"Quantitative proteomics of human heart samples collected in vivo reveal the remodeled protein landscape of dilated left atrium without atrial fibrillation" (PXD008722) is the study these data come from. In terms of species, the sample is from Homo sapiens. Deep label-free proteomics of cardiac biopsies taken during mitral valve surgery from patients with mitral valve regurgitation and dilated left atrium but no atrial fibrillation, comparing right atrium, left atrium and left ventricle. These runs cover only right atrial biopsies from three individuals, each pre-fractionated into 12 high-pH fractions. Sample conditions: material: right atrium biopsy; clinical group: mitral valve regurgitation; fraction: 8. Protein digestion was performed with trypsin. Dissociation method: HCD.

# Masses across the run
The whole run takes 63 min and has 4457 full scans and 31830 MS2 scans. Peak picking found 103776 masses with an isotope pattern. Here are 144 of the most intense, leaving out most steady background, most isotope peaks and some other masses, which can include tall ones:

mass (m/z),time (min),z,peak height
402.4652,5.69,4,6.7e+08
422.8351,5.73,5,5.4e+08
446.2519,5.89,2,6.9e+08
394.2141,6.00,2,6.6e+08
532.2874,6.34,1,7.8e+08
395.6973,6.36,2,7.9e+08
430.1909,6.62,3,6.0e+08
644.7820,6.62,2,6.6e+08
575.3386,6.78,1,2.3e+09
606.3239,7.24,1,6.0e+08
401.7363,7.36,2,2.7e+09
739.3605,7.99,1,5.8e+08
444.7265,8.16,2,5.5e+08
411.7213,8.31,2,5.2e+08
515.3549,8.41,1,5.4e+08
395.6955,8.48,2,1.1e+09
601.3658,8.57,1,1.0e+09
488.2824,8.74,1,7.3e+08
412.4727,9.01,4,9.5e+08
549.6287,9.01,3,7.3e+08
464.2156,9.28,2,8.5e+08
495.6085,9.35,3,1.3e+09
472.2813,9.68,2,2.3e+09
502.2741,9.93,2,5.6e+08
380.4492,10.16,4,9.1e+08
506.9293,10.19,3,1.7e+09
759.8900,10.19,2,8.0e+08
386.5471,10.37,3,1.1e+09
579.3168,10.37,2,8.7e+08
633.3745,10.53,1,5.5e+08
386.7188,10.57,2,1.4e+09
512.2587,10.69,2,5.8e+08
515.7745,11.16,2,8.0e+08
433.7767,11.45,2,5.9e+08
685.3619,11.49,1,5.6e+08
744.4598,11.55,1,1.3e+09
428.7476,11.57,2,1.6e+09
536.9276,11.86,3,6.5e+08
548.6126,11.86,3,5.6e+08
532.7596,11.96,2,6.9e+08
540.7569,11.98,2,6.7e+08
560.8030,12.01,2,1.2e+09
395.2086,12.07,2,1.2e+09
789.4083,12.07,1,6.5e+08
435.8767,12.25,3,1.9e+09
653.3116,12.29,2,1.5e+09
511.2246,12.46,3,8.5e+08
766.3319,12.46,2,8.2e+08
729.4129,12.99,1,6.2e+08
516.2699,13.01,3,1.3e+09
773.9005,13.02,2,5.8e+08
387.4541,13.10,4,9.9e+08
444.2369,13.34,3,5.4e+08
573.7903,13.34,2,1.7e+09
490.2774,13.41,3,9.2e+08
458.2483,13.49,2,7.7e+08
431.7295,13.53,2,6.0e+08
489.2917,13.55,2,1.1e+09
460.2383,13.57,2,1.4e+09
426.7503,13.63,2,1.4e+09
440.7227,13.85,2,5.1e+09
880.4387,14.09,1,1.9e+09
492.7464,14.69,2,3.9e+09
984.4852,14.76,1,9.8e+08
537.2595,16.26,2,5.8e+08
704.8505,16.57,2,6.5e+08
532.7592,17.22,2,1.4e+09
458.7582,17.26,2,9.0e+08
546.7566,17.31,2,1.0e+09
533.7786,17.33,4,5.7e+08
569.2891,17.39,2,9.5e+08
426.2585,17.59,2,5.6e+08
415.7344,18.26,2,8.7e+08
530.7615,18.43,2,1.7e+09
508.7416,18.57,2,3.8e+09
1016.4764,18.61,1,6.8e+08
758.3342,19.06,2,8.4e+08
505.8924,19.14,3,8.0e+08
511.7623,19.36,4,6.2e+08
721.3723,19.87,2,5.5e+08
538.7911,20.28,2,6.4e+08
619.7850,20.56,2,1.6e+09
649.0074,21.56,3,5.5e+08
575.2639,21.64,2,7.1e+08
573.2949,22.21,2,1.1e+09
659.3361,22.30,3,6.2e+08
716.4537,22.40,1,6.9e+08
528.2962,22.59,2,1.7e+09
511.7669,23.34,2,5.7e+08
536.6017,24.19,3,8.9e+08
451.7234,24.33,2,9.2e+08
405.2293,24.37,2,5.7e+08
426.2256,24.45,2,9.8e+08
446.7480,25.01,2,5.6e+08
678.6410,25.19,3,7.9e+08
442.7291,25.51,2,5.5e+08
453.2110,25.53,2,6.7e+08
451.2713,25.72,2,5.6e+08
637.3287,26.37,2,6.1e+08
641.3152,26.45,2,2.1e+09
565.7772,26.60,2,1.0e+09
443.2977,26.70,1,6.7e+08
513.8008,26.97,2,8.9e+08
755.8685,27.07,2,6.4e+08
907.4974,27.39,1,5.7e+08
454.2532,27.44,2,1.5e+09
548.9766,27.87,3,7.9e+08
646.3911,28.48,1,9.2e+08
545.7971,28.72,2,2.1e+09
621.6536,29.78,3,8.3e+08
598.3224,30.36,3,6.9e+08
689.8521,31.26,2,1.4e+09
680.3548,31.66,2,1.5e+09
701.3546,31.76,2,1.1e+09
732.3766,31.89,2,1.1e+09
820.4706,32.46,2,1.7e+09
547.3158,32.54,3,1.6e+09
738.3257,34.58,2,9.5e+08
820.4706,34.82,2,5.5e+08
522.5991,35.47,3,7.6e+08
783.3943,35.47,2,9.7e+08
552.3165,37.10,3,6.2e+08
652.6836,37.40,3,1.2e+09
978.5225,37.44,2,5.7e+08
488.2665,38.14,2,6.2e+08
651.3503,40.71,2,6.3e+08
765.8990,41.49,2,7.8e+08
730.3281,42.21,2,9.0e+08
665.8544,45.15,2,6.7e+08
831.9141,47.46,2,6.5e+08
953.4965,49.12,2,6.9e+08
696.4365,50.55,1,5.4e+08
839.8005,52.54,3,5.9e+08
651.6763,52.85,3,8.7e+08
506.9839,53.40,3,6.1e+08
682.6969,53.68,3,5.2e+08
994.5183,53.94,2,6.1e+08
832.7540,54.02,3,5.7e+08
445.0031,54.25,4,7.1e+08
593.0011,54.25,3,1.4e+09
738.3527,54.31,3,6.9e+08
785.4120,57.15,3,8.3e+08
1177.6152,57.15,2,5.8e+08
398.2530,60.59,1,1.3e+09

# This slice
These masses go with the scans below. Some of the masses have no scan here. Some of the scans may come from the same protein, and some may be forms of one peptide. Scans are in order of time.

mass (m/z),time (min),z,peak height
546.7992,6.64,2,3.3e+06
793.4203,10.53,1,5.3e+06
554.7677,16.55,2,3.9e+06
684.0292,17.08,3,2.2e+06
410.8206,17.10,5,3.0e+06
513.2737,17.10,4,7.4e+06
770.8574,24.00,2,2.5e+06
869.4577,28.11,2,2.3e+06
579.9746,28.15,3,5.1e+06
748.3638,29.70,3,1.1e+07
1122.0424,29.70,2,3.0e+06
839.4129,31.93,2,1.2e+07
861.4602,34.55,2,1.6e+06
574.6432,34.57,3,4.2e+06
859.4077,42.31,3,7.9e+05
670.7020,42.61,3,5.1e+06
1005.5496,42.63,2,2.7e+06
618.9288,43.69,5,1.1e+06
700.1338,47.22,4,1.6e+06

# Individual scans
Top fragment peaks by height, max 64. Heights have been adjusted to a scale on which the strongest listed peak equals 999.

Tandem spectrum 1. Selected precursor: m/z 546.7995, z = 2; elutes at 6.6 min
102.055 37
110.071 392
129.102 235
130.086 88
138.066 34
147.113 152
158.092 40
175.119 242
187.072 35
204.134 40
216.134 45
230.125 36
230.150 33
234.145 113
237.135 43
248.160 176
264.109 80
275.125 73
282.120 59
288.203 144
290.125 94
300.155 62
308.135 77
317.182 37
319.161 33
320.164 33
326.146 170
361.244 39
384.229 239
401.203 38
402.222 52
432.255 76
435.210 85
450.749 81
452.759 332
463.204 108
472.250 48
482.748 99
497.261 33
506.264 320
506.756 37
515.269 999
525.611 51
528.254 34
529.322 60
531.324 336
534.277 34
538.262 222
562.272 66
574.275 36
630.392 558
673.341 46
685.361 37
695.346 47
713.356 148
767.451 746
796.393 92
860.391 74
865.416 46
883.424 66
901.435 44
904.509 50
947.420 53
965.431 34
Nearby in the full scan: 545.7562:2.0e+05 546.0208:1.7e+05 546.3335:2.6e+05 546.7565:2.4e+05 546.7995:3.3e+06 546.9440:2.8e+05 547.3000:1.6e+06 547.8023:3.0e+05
Peak annotations: y7 at 767.451; y6 at 630.392; imm(H) at 110.071; y5 at 531.324; y8++ at 452.759; y1 at 175.119; y7++ at 384.229; b3 at 326.146; y2 at 288.203; b4 at 463.204; a4 at 435.210; b3-H2O at 308.135; y4 at 432.255; internal HH at 275.125; b5 at 562.272; y8 at 904.509; internal HV at 237.135; y1-NH3 at 158.092; a5 at 534.277
Leading candidate: STHHVVSGLR (99%)
Source protein: Titin (TTN, Q8WZ42)

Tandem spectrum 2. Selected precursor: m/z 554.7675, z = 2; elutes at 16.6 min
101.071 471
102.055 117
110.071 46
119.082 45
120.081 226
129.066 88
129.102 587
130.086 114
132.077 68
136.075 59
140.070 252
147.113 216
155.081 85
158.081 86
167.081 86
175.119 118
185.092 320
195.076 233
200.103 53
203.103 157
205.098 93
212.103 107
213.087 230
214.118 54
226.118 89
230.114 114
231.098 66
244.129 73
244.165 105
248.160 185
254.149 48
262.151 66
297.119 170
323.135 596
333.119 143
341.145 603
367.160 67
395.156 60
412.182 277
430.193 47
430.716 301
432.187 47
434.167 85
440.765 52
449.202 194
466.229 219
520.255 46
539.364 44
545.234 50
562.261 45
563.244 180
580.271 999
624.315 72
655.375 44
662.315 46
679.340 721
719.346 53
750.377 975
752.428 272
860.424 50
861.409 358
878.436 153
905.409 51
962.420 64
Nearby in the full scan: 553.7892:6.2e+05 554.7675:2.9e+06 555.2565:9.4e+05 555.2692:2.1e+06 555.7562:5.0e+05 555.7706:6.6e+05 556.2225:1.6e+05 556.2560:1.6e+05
Peak annotations: y4 at 580.271; y6 at 750.377; y5 at 679.340; b3-H2O at 341.145; y1-H2O at 129.102; imm(Q) at 101.071; y7-NH3 at 861.409; y7-H2O++ at 430.716; b4-H2O at 412.182; b2-H2O at 213.087; y3 at 466.229; y1 at 147.113; y3-NH3 at 449.202; y2 at 248.160; y4-NH3 at 563.244; a2 at 203.103; y7 at 878.436; internal NW(diox) at 333.119; a1 at 102.055; internal TQ at 230.114; y1-NH3 at 130.086; internal TQ-H2O at 212.103; internal NW(diox)T at 434.167; b2 at 231.098; b8 at 962.420; internal VN at 214.118; internal QA at 200.103; y7-H2O at 860.424; internal VNW(diox) at 432.187; b4 at 430.193; y5-NH3 at 662.315; y4-H2O at 562.261
Leading candidate: ETQAVNW(diox)TK (90%)
Source protein: Titin (TTN, Q8WZ42)

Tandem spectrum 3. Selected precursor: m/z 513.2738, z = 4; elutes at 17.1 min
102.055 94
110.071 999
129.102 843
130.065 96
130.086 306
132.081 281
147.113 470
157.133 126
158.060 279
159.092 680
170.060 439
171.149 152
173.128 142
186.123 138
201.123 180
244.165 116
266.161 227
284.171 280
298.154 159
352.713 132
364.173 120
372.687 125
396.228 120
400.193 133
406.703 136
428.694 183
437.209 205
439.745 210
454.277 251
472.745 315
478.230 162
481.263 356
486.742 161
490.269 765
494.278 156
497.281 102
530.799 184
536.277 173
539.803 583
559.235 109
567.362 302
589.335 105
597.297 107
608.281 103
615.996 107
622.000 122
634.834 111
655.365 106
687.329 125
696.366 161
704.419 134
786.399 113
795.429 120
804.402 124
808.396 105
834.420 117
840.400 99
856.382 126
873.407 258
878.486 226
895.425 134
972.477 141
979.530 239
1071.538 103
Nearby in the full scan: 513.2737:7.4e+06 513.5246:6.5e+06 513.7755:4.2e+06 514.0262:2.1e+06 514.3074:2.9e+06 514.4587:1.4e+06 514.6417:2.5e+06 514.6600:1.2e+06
Peak annotations: imm(H) at 110.071; y1-H2O at 129.102; y9++ at 490.269; imm(W) at 159.092; y10++ at 539.803; y1 at 147.113; y9-H2O++ at 481.263; y1-NH3 at 130.086; y5 at 567.362; y2 at 284.171; b7 at 873.407; y4 at 454.277; y9 at 979.530; y2-H2O at 266.161; y8 at 878.486; y8++ at 439.745; b7++ at 437.209; y10-H2O++ at 530.799; b7-NH3++ at 428.694; internal VT at 201.123; b9++ at 536.277; b8-NH3++ at 478.230; b8++ at 486.742; b2-NH3 at 298.154; internal VT-CO at 173.128; b8 at 972.477; internal KG at 186.123; y6 at 704.419; y6++ at 352.713; b7-NH3 at 856.382; b6++ at 372.687; y15++ at 804.402; y17+++ at 622.000; y7++ at 396.228; b6-NH3++ at 364.173; b15++ at 834.420; y11++ at 589.335; b9 at 1071.538; imm(E) at 102.055
Leading candidate: WKKGEDEVVTSSHLAVHK (99%)
Source protein: Titin (TTN, Q8WZ42)

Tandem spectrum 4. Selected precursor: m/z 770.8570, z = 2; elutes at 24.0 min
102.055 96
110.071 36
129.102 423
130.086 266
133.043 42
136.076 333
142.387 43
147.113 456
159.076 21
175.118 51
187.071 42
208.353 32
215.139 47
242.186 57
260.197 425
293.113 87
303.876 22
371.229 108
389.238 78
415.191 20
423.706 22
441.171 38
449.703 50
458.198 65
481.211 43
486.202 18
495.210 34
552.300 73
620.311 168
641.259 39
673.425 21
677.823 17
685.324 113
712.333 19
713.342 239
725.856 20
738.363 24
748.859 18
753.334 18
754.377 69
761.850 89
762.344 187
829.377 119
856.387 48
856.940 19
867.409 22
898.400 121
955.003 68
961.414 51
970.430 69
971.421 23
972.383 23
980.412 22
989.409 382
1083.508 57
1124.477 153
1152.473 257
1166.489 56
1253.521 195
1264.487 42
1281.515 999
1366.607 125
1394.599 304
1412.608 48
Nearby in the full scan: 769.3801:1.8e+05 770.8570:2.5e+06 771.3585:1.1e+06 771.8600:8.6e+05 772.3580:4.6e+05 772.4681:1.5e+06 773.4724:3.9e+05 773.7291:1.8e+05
Peak annotations: b11 at 1281.515; y1 at 147.113; y2 at 260.197; y1-H2O at 129.102; b9 at 989.409; imm(Y) at 136.076; b12 at 1394.599; y1-NH3 at 130.086; b10 at 1152.473; y12++ at 713.342; a11 at 1253.521; prec-NH3++ at 762.344; y10++ at 620.311; a10 at 1124.477; a12 at 1366.607; b8 at 829.377; b6 at 685.324; y3-H2O at 371.229; imm(E) at 102.055; prec-H2O++ at 761.850; internal YE at 293.113; y3 at 389.238; y4 at 552.300; y8 at 970.430; b4 at 458.198; y9 at 1083.508; y2-H2O at 242.186; a9 at 961.414; y7 at 856.387; b2 at 187.071; b11-NH3 at 1264.487; imm(C(cam)) at 133.043; b11++ at 641.259; b4-NH3 at 441.171; b9++ at 495.210; b9-NH3 at 972.383; a2 at 159.076; b8++ at 415.191; y5 at 712.333; b9-H2O++ at 486.202; y11++ at 677.823
Leading candidate: DADRLNSGC(cam)YELK (99%)
Source protein: Titin (TTN, Q8WZ42)

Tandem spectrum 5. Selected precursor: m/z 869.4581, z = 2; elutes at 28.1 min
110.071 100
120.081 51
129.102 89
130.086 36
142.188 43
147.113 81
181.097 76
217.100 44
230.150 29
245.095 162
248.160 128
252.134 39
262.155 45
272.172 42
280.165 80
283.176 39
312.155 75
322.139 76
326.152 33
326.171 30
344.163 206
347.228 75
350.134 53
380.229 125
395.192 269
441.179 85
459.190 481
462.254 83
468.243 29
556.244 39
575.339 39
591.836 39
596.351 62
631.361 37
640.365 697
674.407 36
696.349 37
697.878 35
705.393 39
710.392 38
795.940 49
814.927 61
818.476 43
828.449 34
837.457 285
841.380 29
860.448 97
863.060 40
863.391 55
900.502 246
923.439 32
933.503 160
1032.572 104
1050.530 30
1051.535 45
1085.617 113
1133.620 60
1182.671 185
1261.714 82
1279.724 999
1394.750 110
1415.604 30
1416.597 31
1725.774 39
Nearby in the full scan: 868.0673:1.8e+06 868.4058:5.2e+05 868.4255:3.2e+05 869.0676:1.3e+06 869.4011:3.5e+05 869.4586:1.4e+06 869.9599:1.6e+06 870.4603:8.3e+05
Peak annotations: y12 at 1279.724; y12++ at 640.365; b4 at 459.190; prec-CH4SO++ at 837.457; b4-CH4SO at 395.192; y8 at 900.502; b3 at 344.163; y11 at 1182.671; b2 at 245.095; y2 at 248.160; internal PPGK at 380.229; y10 at 1085.617; y13 at 1394.750; prec-H2O++ at 860.448; y1-H2O at 129.102; b4-H2O at 441.179; y4 at 462.254; y12-H2O at 1261.714; y1 at 147.113; b3-CH4SO at 280.165; b2-CH4SO at 181.097; internal PVD at 312.155; y3 at 347.228; y15++ at 795.940; a2 at 217.100; y11++ at 591.836; internal PPG at 252.134; b5 at 556.244; y5 at 575.339; internal PGK at 283.176; y12-H2O++ at 631.361; b13++ at 696.349; y1-NH3 at 130.086; y6 at 674.407; y13++ at 697.878; b3-H2O at 326.152; internal PEV at 326.171; y2-H2O at 230.150
Leading candidate: M(ox)PVDPPGKPEVIDVTK (99%)
Source protein: Titin (TTN, Q8WZ42)

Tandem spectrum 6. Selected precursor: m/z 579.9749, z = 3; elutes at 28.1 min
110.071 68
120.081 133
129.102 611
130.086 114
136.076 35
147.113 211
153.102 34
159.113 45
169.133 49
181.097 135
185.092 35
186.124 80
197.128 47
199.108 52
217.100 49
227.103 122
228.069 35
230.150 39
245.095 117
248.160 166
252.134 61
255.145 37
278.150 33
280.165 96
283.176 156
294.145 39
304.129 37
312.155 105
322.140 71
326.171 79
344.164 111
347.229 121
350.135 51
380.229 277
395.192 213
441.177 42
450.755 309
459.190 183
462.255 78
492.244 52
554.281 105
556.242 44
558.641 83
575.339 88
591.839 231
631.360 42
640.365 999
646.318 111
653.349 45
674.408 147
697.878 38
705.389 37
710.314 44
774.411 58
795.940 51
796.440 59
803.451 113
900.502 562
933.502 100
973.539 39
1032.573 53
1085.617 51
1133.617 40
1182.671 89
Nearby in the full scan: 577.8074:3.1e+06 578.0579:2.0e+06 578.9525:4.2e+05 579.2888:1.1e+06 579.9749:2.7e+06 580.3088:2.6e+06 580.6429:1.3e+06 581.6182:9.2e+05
The same neutral mass as scan 5, in a different charge state and at about the same time. The peaks in common include scan 5's y6, y8, y10, y11, y11++, y12++, y13++ and y15++.
Peak annotations: y12++ at 640.365; y1-H2O at 129.102; y8 at 900.502; y8++ at 450.755; internal PPGK at 380.229; y11++ at 591.839; b4-CH4SO at 395.192; y1 at 147.113; b4 at 459.190; y2 at 248.160; internal PGK at 283.176; y6 at 674.408; b2-CH4SO at 181.097; internal PE at 227.103; y3 at 347.229; b2 at 245.095; y1-NH3 at 130.086; y7 at 803.451; b3 at 344.164; b7-CH4SO at 646.318; internal PVD at 312.155; internal PEVID at 554.281; b3-CH4SO at 280.165; y11 at 1182.671; y5 at 575.339; prec-CH4SO+++ at 558.641; internal GK at 186.124; internal PEV at 326.171; y4 at 462.255; internal PPG at 252.134; y15++ 13C at 796.440; b8-CH4SO at 774.411; b5-CH4SO at 492.244; internal PE-CO at 199.108; y10 at 1085.617; y15++ at 795.940; internal PV-CO at 169.133; a2 at 217.100; internal PV at 197.128; internal PEVIDV at 653.349; b5 at 556.242; b7 at 710.314; y12-H2O++ at 631.360; b4-H2O at 441.177; y2-H2O at 230.150; y13++ at 697.878
Leading candidate: M(ox)PVDPPGKPEVIDVTK (99%)
Source protein: Titin (TTN, Q8WZ42)

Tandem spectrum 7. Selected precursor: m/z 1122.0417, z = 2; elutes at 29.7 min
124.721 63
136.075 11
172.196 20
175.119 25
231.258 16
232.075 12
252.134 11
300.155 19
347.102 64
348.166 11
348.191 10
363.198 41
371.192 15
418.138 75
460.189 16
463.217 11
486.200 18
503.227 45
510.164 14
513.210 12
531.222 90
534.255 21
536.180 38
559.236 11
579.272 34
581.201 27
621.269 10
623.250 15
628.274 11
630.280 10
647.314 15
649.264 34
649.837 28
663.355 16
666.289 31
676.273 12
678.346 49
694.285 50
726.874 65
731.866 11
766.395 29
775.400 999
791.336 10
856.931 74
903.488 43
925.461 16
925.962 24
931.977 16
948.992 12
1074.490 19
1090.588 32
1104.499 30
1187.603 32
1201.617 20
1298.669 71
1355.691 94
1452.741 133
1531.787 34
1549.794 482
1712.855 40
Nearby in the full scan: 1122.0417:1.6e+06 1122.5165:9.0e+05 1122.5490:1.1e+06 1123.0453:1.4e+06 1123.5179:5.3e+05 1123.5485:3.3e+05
Peak annotations: y15++ at 775.400; y15 at 1549.794; y14 at 1452.741; y13 at 1355.691; b5 at 531.222; b4 at 418.138; y16++ at 856.931; y12 at 1298.669; y14++ at 726.874; b3 at 347.102; b6 at 694.285; y6 at 678.346; a5 at 503.227; y8 at 903.488; y3 at 363.198; y16 at 1712.855; y5 at 579.272; y15-H2O at 1531.787; a6 at 666.289; y15-H2O++ at 766.395; y12++ at 649.837; y1 at 175.119; y11 at 1201.617; internal DAL at 300.155; b2 at 232.075; b6-H2O at 676.273; y18++ at 948.992; b5-H2O at 513.210; internal PPG at 252.134; imm(Y) at 136.075; internal DALY at 463.217; b7 at 791.336; internal ALY at 348.191
Leading candidate: AC(cam)DALYPPGPPSNPKVTDTSR (99%)
Source protein: Titin (TTN, Q8WZ42)

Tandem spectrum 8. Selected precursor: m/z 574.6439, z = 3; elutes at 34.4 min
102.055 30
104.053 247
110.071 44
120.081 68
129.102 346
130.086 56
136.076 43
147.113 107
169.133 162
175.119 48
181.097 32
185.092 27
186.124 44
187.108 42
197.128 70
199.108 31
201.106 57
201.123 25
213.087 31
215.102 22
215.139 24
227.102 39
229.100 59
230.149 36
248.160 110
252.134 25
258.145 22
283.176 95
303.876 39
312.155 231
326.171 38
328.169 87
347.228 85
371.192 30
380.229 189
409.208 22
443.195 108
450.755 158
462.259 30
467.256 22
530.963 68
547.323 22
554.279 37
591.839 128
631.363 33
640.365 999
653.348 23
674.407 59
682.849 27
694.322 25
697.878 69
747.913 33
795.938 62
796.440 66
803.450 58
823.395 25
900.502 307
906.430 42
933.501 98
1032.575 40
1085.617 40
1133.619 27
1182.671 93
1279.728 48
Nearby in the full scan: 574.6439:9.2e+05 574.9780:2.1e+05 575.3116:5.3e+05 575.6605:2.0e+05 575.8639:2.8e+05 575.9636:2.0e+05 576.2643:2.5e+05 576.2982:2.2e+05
Compared with scan 5, this peptide measures about 15.99 Da lighter. Shared peaks include that scan's y8, y10, y11, y11++, y12, y12++, y13++ and y15++. Moved by the same mass: scan 5's b2 to 229.100, b3 to 328.169, b4 to 443.195.
Peak annotations: y12++ at 640.365; y1-H2O at 129.102; y8 at 900.502; imm(M) at 104.053; internal PVD at 312.155; internal PPGK at 380.229; internal PV-CO at 169.133; y8++ at 450.755; y11++ at 591.839; y2 at 248.160; b4 at 443.195; y1 at 147.113; internal PGK at 283.176; y11 at 1182.671; b3 at 328.169; y3 at 347.228; internal PV at 197.128; y13++ at 697.878; y15+++ at 530.963; y15++ 13C at 796.440; y15++ at 795.938; b2 at 229.100; y6 at 674.407; y7 at 803.450; a2 at 201.106; y1-NH3 at 130.086; y12 at 1279.728; internal GK at 186.124; internal VD-CO at 187.108; y10 at 1085.617; internal PE at 227.102; internal PEV at 326.171; internal PEVID at 554.279; y2-H2O at 230.149; y12-H2O++ at 631.363; internal PE-CO at 199.108; internal DP at 213.087; y4 at 462.259; imm(E) at 102.055; internal DP-CO at 185.092; b7 at 694.322; internal PPG at 252.134; internal VT at 201.123; internal PEVIDV at 653.348; internal PVDP at 409.208; internal VD at 215.102
Leading candidate: MPVDPPGKPEVIDVTK (99%)
Source protein: Titin (TTN, Q8WZ42)

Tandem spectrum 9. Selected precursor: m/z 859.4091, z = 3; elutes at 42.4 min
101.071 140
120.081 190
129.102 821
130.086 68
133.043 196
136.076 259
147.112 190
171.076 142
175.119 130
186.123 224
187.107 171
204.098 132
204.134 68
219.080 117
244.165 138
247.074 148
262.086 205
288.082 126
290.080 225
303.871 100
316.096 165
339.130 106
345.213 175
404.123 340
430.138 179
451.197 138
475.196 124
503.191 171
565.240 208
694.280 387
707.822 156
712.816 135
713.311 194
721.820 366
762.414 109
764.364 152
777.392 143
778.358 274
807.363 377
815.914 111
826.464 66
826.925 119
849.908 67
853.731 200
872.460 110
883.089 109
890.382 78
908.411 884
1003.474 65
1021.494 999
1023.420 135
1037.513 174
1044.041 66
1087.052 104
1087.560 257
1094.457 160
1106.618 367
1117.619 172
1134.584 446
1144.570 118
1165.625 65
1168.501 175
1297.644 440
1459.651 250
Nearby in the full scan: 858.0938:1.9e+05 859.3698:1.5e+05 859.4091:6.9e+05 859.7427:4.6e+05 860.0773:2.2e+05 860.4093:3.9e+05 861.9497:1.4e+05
Peak annotations: y9 at 1021.494; y1-H2O at 129.102; y10 at 1134.584; y11 at 1297.644; y6 at 694.280; y7 at 807.363; b12++ at 721.820; b3 at 404.123; b13++ at 778.358; imm(Y) at 136.076; y19++ 13C at 1087.560; b2 at 290.080; y2-H2O at 186.123; y5 at 565.240; a2 at 262.086; prec-NH3+++ at 853.731; a1 at 133.043; b12-NH3++ at 713.311; y1 at 147.112; y18++ at 1037.513; b4 at 503.191; y2-NH3 at 187.107; b9 at 1094.457; y4 at 451.197; b12-H2O++ at 712.816; b8 at 1023.420; a4 at 475.196; y6-NH3++ at 339.130; y19++ at 1087.052; b7-H2O at 890.382; y2 at 204.134; y1-NH3 at 130.086
Leading candidate: C(cam)ENVNKYDAGKYILTLENSC(cam)GK (99%)
Source protein: Titin (TTN, Q8WZ42)

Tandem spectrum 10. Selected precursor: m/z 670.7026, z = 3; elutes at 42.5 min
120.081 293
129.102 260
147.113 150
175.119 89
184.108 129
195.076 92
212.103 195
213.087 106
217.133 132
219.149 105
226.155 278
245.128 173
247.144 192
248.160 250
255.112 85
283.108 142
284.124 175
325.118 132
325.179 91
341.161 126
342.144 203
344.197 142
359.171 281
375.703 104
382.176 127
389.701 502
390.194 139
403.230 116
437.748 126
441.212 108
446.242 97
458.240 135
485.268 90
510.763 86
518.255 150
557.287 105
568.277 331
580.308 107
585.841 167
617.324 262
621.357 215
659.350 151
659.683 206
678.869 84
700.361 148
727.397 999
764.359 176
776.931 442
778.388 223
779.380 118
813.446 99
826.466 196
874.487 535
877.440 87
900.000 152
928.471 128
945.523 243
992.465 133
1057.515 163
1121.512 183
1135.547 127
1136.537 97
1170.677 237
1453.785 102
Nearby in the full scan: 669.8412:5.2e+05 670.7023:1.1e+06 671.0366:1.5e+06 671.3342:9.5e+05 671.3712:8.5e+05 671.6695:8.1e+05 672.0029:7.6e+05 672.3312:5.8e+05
Peak annotations: y14++ at 727.397; y8 at 874.487; y15++ at 776.931; imm(F) at 120.081; b3 at 359.171; internal PK at 226.155; y1-H2O at 129.102; y2 at 248.160; y9 at 945.523; y11 at 1170.677; y12++ at 621.357; b3-NH3 at 342.144; y16++ at 826.466; b2 at 212.103; internal FV at 247.144; internal PDA at 284.124; internal PF at 245.128; y11++ at 585.841; y17++ at 900.000; y1 at 147.113; internal PFV at 344.197; b4 at 458.240; internal PF-CO at 217.133; a2 at 184.108; y8++ at 437.748; b3-H2O at 341.161; b4-NH3 at 441.212; internal PDAPKA at 580.308; internal PD at 213.087; internal FV-CO at 219.149; y14 at 1453.785; b2-NH3 at 195.076; y13++ at 678.869
Leading candidate: NPFVVPDAPKAPEVTTVTK (99%)
Source protein: Titin (TTN, Q8WZ42)
Likely co-fragmented peptide: HRLQNEIEDLM(ox)VDVER/3 at m/z 671.33, with y1 at 175.119; y3 at 403.230; y4 at 518.255; y5 at 617.324; y6 at 764.359; y7 at 877.440; y8 at 992.465; y9 at 1121.512; b9 at 1135.547

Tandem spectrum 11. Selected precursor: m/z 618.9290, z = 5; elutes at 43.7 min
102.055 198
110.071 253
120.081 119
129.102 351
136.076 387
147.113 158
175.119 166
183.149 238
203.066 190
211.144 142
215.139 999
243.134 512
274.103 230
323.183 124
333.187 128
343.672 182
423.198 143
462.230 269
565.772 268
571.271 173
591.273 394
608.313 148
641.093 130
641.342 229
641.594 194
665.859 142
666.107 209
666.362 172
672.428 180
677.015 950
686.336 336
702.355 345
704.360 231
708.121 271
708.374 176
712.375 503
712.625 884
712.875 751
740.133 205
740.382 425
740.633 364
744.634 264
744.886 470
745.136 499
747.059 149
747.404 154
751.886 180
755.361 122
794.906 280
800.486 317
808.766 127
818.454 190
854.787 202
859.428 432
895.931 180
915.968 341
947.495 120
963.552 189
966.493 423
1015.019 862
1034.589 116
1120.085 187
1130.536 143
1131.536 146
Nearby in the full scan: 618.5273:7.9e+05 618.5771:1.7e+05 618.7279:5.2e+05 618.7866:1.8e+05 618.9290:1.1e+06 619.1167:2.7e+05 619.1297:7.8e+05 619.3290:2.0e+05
Peak annotations: a2 at 215.139; y17+++ at 677.015; y17++ at 1015.019; b2 at 243.134; y14++ at 859.428; y16++ at 966.493; y5 at 591.273; y15++ at 915.968; y13++ at 794.906; y4 at 462.230; imm(H) at 110.071; y6 at 704.360; imm(E) at 102.055; y19++ at 1120.085; y1 at 175.119; y19+++ at 747.059; internal ADVH at 423.198; y3 at 333.187; y21+++ at 808.766; internal HGK at 323.183; b9 at 947.495
Leading candidate: LEADVHGKPLPTIEWLRGDKEIEESAR isolated at M+2 (99%)
Source protein: Titin (TTN, Q8WZ42)

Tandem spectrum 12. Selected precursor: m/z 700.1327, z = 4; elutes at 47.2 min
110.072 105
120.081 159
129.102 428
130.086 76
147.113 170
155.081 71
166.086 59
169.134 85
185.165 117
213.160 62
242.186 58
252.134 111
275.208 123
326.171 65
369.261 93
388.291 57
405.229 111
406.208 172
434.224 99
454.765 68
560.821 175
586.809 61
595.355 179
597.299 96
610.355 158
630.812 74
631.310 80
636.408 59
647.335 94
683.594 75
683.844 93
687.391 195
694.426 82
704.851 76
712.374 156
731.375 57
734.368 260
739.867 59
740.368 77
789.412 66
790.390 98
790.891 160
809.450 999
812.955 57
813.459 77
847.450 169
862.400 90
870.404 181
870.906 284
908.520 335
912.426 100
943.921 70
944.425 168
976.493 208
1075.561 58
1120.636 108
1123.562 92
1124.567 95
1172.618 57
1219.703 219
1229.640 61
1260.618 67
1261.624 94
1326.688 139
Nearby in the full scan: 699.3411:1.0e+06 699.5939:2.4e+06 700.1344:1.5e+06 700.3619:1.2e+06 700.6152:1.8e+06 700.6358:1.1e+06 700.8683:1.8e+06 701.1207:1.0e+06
Peak annotations: y1-H2O at 129.102; y7 at 734.368; b11 at 1219.703; y9 at 976.493; b13++ at 687.391; b10++ at 560.821; internal PGPPG at 406.208; y1 at 147.113; y8 at 847.450; b11++ at 610.355; y14++ at 712.374; y13 at 1326.688; internal PGP at 252.134; b10 at 1120.636; imm(H) at 110.072; y4 at 434.224; y6 at 647.335; b16++ 13C at 813.459; y1-NH3 at 130.086; y16++ at 789.412; internal PVE at 326.171; y11++ at 586.809; y12 at 1229.640; y10 at 1075.561; b16++ at 812.955; y11 at 1172.618
Leading candidate: VEHVKVTVLDVPGPPGPVEISNVSAEK isolated at M+1 (99%)
Source protein: Titin (TTN, Q8WZ42)

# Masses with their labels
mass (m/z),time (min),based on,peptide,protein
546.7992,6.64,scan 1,STHHVVSGLR,TTN
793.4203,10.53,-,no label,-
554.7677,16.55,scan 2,ETQAVNW(diox)TK,TTN
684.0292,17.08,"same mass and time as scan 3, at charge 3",WKKGEDEVVTSSHLAVHK,TTN
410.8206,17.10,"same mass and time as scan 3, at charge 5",WKKGEDEVVTSSHLAVHK,TTN
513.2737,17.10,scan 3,WKKGEDEVVTSSHLAVHK,TTN
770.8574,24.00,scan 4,DADRLNSGC(cam)YELK,TTN
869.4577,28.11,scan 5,M(ox)PVDPPGKPEVIDVTK,TTN
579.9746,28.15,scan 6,M(ox)PVDPPGKPEVIDVTK,TTN
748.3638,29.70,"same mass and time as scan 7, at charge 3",AC(cam)DALYPPGPPSNPKVTDTSR,TTN
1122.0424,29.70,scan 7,AC(cam)DALYPPGPPSNPKVTDTSR,TTN
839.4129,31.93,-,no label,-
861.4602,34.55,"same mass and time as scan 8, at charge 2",MPVDPPGKPEVIDVTK,TTN
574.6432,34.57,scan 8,MPVDPPGKPEVIDVTK,TTN
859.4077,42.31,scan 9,C(cam)ENVNKYDAGKYILTLENSC(cam)GK,TTN
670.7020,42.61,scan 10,NPFVVPDAPKAPEVTTVTK,TTN
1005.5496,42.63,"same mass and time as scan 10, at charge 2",NPFVVPDAPKAPEVTTVTK,TTN
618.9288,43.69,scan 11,LEADVHGKPLPTIEWLRGDKEIEESAR isolated at M+2,TTN
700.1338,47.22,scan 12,VEHVKVTVLDVPGPPGPVEISNVSAEK isolated at M+1,TTN

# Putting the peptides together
- Scans 1, 2, 3, 4, 5, 6, 7, 8, 9, 10, 11 and 12: 10 peptides of Titin (TTN, Q8WZ42). These scans cover residues 19859-19876, 20115-20130, 20455-20463, 20680-20701, 21389-21415, 23659-23677, 24572-24598, 25923-25943, 27356-27365 and 27861-27873 of its 34350 residues.